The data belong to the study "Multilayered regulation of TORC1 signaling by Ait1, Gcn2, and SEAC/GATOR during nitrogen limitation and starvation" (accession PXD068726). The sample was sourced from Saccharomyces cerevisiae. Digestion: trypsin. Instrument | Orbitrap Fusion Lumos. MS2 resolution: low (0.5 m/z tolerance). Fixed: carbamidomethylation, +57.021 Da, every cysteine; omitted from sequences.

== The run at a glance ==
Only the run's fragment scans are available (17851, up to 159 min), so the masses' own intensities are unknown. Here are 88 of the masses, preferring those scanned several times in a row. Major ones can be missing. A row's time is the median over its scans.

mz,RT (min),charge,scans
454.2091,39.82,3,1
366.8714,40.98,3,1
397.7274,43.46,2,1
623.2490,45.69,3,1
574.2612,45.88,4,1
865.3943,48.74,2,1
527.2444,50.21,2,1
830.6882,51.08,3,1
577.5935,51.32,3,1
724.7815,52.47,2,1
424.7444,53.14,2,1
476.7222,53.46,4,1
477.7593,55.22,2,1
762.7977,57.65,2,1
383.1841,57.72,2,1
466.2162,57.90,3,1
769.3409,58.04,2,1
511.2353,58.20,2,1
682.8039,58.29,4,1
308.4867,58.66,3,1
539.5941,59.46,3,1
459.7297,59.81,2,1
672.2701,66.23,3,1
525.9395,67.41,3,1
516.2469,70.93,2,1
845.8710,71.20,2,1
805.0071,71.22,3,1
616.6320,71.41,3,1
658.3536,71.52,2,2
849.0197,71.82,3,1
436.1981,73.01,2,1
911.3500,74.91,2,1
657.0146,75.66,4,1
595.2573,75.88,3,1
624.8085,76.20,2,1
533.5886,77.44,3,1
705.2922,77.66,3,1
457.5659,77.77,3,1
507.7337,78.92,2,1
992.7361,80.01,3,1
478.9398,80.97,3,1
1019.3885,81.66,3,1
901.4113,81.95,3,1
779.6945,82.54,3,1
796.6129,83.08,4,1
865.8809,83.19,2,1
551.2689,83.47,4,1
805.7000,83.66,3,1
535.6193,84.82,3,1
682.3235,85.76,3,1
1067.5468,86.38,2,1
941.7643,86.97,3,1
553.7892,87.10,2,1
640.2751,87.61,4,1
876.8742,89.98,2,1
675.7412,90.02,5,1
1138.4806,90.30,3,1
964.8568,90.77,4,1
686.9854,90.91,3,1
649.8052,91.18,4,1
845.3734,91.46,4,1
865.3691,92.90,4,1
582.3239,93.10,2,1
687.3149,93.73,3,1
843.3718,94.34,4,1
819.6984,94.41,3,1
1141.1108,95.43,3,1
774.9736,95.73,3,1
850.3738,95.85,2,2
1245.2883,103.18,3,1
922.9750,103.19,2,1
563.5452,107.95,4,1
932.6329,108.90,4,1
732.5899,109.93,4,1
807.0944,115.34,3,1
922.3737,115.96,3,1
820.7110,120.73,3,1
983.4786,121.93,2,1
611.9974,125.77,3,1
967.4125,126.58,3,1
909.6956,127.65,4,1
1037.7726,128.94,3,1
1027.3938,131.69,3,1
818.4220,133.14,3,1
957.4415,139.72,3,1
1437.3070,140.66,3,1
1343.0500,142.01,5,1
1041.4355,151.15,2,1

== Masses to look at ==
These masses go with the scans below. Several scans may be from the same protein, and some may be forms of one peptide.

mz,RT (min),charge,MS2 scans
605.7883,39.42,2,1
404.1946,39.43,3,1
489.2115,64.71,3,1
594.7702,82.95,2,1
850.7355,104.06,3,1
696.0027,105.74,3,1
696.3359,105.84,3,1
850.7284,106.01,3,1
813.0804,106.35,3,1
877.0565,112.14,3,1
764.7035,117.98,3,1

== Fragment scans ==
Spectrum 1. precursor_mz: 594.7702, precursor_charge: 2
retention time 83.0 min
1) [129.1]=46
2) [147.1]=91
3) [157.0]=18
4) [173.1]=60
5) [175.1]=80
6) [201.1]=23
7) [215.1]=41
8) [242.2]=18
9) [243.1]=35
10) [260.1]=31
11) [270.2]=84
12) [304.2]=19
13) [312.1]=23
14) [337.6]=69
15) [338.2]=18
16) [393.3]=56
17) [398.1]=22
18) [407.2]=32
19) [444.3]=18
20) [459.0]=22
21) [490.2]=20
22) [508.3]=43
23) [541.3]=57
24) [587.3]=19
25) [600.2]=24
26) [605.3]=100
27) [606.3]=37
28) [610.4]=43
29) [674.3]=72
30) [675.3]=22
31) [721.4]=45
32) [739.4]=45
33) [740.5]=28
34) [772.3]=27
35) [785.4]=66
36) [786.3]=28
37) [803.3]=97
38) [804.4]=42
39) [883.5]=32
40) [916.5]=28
Ranking:
  SSLES[Phospho]PTM[Oxidation]LK: near certain, 98%
From: Regulator of calcineurin 2 (RCN2, Q12044)
Matched peaks:
  407.2 y(3)
  508.3 y(4)
  605.3 y(5)
  772.3 y(6)
  175.1 b(2)
  129.1 y(1)-H2O
  242.2 y(2)-H2O
  587.3 y(5)-H2O
  674.3 y(6)-H3PO4
  803.3 y(7)-H3PO4
  916.5 y(8)-H3PO4
  459.0 y(8)-H3PO4²⁺
  157.0 b(2)-H2O
  270.2 b(3)-H2O
  147.1 y(1) or a(2)
  260.1 a(3) or y(2)
  606.3 y(5)+i
  675.3 y(6)-H3PO4+i
  804.4 y(7)-H3PO4+i

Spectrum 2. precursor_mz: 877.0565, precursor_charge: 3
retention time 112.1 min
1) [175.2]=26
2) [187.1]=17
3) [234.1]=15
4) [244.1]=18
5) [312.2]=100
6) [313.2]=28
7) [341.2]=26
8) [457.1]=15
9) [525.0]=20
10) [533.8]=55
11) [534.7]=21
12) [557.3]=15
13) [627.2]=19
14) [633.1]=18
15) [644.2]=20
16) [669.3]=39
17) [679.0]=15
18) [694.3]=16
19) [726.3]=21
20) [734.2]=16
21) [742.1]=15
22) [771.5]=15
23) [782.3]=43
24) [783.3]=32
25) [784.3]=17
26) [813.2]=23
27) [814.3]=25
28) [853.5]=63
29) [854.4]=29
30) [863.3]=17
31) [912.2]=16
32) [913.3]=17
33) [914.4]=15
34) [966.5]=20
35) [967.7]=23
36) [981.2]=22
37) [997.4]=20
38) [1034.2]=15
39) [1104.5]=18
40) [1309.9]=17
Ranking:
  SRS[Phospho]TDDAVS[Phospho]LQDNNLALLEDHR: likely, 80%
  SRST[Phospho]DDAVS[Phospho]LQDNNLALLEDHR: long shot, 15%
  S[Phospho]RSTDDAVS[Phospho]LQDNNLALLEDHR: long shot, 5%
From: Regulator of calcineurin 2 (RCN2, Q12044)
Matched peaks, assuming the first:
  175.2 y(1)
  312.2 y(2)
  669.3 y(5)
  782.3 y(6)
  853.5 y(7)
  966.5 y(8)
  244.1 b(2)
  627.2 b(5)
  742.1 b(6)
  813.2 b(7)
  981.2 b(17)²⁺
  644.2 b(6)-H3PO4
  814.3 b(8)-H3PO4
  726.3 b(13)-H3PO4²⁺
  854.4 y(7)+i

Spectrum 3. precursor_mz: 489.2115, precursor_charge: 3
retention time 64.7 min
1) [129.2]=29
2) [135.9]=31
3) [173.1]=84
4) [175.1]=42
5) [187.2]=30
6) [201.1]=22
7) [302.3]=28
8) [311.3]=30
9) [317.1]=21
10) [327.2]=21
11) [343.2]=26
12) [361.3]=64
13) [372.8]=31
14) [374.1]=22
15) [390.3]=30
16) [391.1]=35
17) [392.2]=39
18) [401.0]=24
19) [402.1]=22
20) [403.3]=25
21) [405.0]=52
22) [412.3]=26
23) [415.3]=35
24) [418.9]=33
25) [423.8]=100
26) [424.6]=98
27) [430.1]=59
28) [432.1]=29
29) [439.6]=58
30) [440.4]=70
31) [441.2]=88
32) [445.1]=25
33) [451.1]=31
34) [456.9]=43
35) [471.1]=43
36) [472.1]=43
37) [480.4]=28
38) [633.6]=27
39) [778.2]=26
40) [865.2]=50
Ranking:
  MSVSTAS[Phospho]TEMSVR: long shot, 35%
  MSVSTAST[Phospho]EMSVR: long shot, 25%
  MS[Phospho]VSTASTEMSVR: long shot, 10%
  MSVSTASTEMS[Phospho]VR: long shot, 10%
From: NAD-dependent protein deacetylase HST2 (HST2, P53686)
Matched peaks, assuming the first:
  175.1 y(1)
  361.3 y(3)
  311.3 y(5)²⁺
  445.1 y(7)²⁺
  480.4 y(8)²⁺
  405.0 b(4)
  372.8 b(7)²⁺
  343.2 y(3)-H2O
  432.1 y(8)-H3PO4²⁺
  201.1 b(2)-H2O
  374.1 b(8)-H3PO4²⁺
  456.9 p-H3PO4³⁺

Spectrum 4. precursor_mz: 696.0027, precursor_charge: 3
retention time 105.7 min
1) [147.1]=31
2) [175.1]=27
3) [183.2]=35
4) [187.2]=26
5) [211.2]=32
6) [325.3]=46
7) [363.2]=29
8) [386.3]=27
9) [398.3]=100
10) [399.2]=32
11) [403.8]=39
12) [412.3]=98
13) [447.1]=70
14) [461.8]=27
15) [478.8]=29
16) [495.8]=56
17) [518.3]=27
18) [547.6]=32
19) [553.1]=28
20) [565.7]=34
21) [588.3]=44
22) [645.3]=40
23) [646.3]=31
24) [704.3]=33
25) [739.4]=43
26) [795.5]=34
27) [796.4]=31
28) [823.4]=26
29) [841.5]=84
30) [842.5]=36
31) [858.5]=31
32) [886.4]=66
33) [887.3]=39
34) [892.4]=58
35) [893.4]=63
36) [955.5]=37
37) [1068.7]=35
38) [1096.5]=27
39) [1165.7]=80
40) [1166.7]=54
Ranking:
  RDPEVAAFPLPPPNS[Phospho]NER: very likely, 90%
From: Bud site selection protein 9 (BUD9, P53226)
Matched peaks:
  175.1 y(1)
  893.4 y(7)
  495.8 y(8)²⁺
  739.4 b(7)
  886.4 b(8)
  1096.5 b(10)
  892.4 y(8)-H3PO4 or b(16)²⁺
  887.3 b(8)+i

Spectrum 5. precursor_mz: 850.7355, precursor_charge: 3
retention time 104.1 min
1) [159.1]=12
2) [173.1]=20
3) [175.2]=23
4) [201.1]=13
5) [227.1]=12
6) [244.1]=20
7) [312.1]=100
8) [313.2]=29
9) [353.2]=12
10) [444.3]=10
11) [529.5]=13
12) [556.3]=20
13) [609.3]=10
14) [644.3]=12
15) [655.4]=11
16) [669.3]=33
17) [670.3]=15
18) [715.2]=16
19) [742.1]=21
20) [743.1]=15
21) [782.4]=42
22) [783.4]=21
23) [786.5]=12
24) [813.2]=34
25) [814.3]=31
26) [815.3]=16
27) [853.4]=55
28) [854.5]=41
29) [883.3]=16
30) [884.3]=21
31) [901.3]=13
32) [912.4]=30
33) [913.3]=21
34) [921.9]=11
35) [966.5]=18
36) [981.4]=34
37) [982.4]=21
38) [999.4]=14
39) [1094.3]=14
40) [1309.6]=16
Ranking:
  SRS[Phospho]TDDAVSLQDNNLALLEDHR picked at isotope +1: very likely, 85%
  SRST[Phospho]DDAVSLQDNNLALLEDHR picked at isotope +1: long shot, 15%
From: Regulator of calcineurin 2 (RCN2, Q12044)
Matched peaks, assuming the first:
  175.2 y(1)
  312.1 y(2)
  556.3 y(4)
  669.3 y(5)
  782.4 y(6)
  853.4 y(7)
  966.5 y(8)
  1309.6 y(11)
  655.4 y(11)²⁺
  244.1 b(2)
  742.1 b(6)
  813.2 b(7)
  912.4 b(8)
  999.4 b(9)
  227.1 b(2)-NH3
  609.3 b(5)-H2O
  644.3 b(6)-H3PO4
  715.2 b(7)-H3PO4
  901.3 b(9)-H3PO4
  981.4 b(9)-H2O
  1094.3 b(10)-H2O
  884.3 b(16)²⁺ or a(8)
  670.3 y(5)+i
  783.4 y(6)+i
  913.3 b(8)+i

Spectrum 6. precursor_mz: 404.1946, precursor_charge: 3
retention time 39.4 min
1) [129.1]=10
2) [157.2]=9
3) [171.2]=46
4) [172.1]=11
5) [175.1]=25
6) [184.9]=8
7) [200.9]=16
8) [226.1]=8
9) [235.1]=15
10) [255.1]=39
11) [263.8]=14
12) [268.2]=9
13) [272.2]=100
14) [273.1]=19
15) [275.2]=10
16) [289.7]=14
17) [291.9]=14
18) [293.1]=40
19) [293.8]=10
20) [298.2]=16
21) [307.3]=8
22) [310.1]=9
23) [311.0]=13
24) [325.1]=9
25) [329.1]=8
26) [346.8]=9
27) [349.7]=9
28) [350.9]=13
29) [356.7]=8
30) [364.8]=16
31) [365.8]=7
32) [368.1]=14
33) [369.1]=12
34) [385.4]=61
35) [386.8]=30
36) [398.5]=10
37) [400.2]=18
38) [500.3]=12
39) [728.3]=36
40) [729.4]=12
Ranking:
  RKDGS[Phospho]SDIPR: likely, 70%
  RKDGSS[Phospho]DIPR: long shot, 30%
From: Protein kinase-like protein SCY1 (SCY1, P53009)
Matched peaks, assuming the first:
  175.1 y(1)
  272.2 y(2)
  385.4 y(3)
  500.3 y(4)
  400.2 b(3)
  200.9 b(3)²⁺
  157.2 y(1)-H2O
  329.1 y(6)-H3PO4²⁺
  263.8 b(5)-H3PO4²⁺
  307.3 b(6)-H3PO4²⁺
  728.3 b(7)-H3PO4
  364.8 b(7)-H3PO4²⁺
  129.1 a(1)
  398.5 p-H2O³⁺
  729.4 b(7)-H3PO4+i

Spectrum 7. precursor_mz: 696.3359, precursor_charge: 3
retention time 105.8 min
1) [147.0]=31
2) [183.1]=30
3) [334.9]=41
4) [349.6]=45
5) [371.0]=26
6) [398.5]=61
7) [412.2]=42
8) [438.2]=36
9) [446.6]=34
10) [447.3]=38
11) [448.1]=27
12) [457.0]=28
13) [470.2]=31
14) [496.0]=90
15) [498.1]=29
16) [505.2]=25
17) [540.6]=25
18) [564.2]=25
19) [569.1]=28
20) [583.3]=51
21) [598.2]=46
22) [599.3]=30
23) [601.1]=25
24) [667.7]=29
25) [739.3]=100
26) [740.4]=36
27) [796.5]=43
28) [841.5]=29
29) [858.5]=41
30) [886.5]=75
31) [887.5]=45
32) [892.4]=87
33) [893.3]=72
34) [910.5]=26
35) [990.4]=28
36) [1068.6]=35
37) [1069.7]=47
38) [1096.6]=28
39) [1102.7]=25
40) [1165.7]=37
Ranking:
  RDPEVAAFPLPPPNS[Phospho]NER picked at isotope +1: near certain, 99%
From: Bud site selection protein 9 (BUD9, P53226)
Matched peaks:
  796.5 y(6)
  990.4 y(8)
  498.1 b(4)
  334.9 b(6)²⁺
  739.3 b(7)
  886.5 b(8)
  1096.6 b(10)
  1102.7 y(10)-H3PO4
  601.1 y(10)²⁺ or y(5)-H3PO4
  892.4 b(16)²⁺ or y(8)-H3PO4
  740.4 b(7)+i
  887.5 b(8)+i

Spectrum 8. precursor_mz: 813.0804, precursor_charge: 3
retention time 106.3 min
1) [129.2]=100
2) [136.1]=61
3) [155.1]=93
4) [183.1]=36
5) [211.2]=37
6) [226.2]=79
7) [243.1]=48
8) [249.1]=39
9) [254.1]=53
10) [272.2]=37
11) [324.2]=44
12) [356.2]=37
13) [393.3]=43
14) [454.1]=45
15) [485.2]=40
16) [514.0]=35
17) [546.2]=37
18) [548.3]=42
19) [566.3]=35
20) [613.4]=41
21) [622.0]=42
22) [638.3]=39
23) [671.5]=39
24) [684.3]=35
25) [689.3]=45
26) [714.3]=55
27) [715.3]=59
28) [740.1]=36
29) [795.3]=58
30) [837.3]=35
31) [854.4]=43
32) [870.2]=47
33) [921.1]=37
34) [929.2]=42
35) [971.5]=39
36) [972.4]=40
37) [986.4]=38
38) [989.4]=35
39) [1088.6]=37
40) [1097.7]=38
Ranking:
  NKPLLSINTDPGVTGVDS[Phospho]SSLNK picked at isotope +1: long shot, 35%
  NKPLLSINTDPGVTGVDSSS[Phospho]LNK picked at isotope +1: long shot, 30%
  NKPLLSINTDPGVTGVDSS[Phospho]SLNK picked at isotope +1: long shot, 15%
From: Regulator of calcineurin 2 (RCN2, Q12044), if the peptide is right
Matched peaks, assuming the first:
  548.3 y(5)
  715.3 y(6)
  929.2 y(8)
  986.4 y(9)
  1097.7 y(21)²⁺
  243.1 b(2)
  566.3 b(5)
  1088.6 b(21)²⁺
  356.2 y(3)-H2O
  989.4 y(10)-H3PO4

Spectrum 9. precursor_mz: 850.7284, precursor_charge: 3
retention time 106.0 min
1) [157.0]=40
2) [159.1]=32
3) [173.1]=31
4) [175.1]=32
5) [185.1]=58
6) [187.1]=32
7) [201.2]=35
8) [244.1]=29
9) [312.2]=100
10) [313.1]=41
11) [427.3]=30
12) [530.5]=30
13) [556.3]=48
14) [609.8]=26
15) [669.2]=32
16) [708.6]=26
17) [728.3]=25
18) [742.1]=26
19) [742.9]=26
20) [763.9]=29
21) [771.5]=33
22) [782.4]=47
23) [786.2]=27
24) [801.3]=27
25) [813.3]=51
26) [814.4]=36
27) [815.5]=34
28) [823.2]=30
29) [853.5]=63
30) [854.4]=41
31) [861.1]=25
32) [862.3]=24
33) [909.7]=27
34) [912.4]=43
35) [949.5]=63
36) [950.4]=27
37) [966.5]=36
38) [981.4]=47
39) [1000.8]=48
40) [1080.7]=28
Ranking:
  S[Phospho]RSTDDAVSLQDN[Deamidated]NLALLEDHR: long shot, 35%
  S[Phospho]RSTDDAVSLQDNN[Deamidated]LALLEDHR: long shot, 30%
  SRS[Phospho]TDDAVSLQDNNLALLEDHR picked at isotope +1: long shot, 10%
  S[Phospho]RSTDDAVSLQ[Deamidated]DNNLALLEDHR: long shot, 10%
From: Regulator of calcineurin 2 (RCN2, Q12044)
Matched peaks, assuming the first:
  175.1 y(1)
  312.2 y(2)
  427.3 y(3)
  556.3 y(4)
  669.2 y(5)
  782.4 y(6)
  853.5 y(7)
  966.5 y(8)
  1080.7 y(9)
  813.3 b(7)
  912.4 b(8)
  981.4 b(9)-H2O
  854.4 y(7)+i

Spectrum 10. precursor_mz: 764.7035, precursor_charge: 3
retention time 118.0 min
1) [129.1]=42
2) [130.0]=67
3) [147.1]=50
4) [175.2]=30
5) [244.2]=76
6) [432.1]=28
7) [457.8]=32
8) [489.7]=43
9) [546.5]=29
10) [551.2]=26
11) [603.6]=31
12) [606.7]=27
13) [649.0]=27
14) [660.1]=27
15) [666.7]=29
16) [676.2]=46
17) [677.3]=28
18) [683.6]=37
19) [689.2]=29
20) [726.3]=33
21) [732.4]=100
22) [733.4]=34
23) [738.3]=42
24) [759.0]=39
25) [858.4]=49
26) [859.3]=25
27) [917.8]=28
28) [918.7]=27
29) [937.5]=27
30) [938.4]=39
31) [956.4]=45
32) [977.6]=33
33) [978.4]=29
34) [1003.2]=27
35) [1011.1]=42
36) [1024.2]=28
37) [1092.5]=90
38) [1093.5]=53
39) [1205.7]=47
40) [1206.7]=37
Ranking:
  ERSSS[Phospho]FISILDDETRDTLK: long shot, 30%
  ERSS[Phospho]SFISILDDETRDTLK: long shot, 25%
  ERSSSFIS[Phospho]ILDDETRDTLK: long shot, 25%
  ERS[Phospho]SSFISILDDETRDTLK: long shot, 20%
From: Uridine kinase (URK1, P27515)
Matched peaks, assuming the first:
  147.1 y(1)
  733.4 y(6)
  977.6 y(8)
  1092.5 y(9)
  1205.7 y(10)
  603.6 y(10)²⁺
  660.1 y(11)²⁺
  606.7 b(15)³⁺
  129.1 y(1)-H2O
  689.2 y(18)-H3PO4³⁺
  676.2 b(6)-H3PO4
  956.4 b(8)-H2O
  666.7 b(12)-H3PO4²⁺
  917.8 b(16)-H3PO4²⁺
  432.1 y(7)²⁺ or a(4)
  732.4 p-H3PO4³⁺
  759.0 p-H2O³⁺
  1093.5 y(9)+i
  1206.7 y(10)+i

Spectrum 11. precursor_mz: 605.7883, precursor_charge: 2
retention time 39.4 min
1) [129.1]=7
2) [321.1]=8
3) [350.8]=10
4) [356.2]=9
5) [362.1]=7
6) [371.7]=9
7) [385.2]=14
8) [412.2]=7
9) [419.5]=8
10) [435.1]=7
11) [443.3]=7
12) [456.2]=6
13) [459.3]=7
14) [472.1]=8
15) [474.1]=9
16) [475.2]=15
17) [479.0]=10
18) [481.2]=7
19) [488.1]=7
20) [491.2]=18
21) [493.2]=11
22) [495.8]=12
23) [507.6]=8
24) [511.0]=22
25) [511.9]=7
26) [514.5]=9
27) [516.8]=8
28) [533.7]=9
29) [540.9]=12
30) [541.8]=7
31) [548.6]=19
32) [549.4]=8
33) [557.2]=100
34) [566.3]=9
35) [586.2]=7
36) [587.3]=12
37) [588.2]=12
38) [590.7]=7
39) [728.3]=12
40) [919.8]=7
Ranking:
  RKDGS[Phospho]SDIPR: likely, 75%
  RKDGSS[Phospho]DIPR: long shot, 15%
From: Protein kinase-like protein SCY1 (SCY1, P53009)
Matched peaks, assuming the first:
  385.2 y(3)
  587.3 y(5)
  356.2 b(6)²⁺
  479.0 y(9)-H3PO4²⁺
  728.3 b(7)-H3PO4
  129.1 a(1)
  557.2 p-H3PO4²⁺

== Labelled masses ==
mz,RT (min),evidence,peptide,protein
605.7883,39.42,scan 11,RKDGS[Phospho]SDIPR (site uncertain),SCY1
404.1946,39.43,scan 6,RKDGS[Phospho]SDIPR (site uncertain),SCY1
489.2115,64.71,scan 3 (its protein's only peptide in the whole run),MSVSTAS[Phospho]TEMSVR (site uncertain),HST2 (rests on one peptide)
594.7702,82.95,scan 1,SSLES[Phospho]PTM[Oxidation]LK,RCN2
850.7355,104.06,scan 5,SRS[Phospho]TDDAVSLQDNNLALLEDHR picked at isotope +1 (site uncertain),RCN2
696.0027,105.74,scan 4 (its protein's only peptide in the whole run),RDPEVAAFPLPPPNS[Phospho]NER,BUD9 (rests on one peptide)
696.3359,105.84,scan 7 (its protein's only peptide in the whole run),RDPEVAAFPLPPPNS[Phospho]NER picked at isotope +1,BUD9 (rests on one peptide)
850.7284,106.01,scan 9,S[Phospho]RSTDDAVSLQDN[Deamidated]NLALLEDHR (modification uncertain),RCN2
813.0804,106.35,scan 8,NKPLLSINTDPGVTGVDS[Phospho]SSLNK picked at isotope +1 (only a guess),"RCN2, if the peptide is right"
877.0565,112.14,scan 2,SRS[Phospho]TDDAVS[Phospho]LQDNNLALLEDHR (site uncertain),RCN2
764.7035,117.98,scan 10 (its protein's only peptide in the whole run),ERSSS[Phospho]FISILDDETRDTLK (site uncertain),URK1 (rests on one peptide)

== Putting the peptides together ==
- Scans 1, 2, 5 and 9: 2 peptides of Regulator of calcineurin 2 (RCN2, Q12044). These scans cover residues 102-123 and 156-165 of its 265 residues. Scan 8 may belong here too.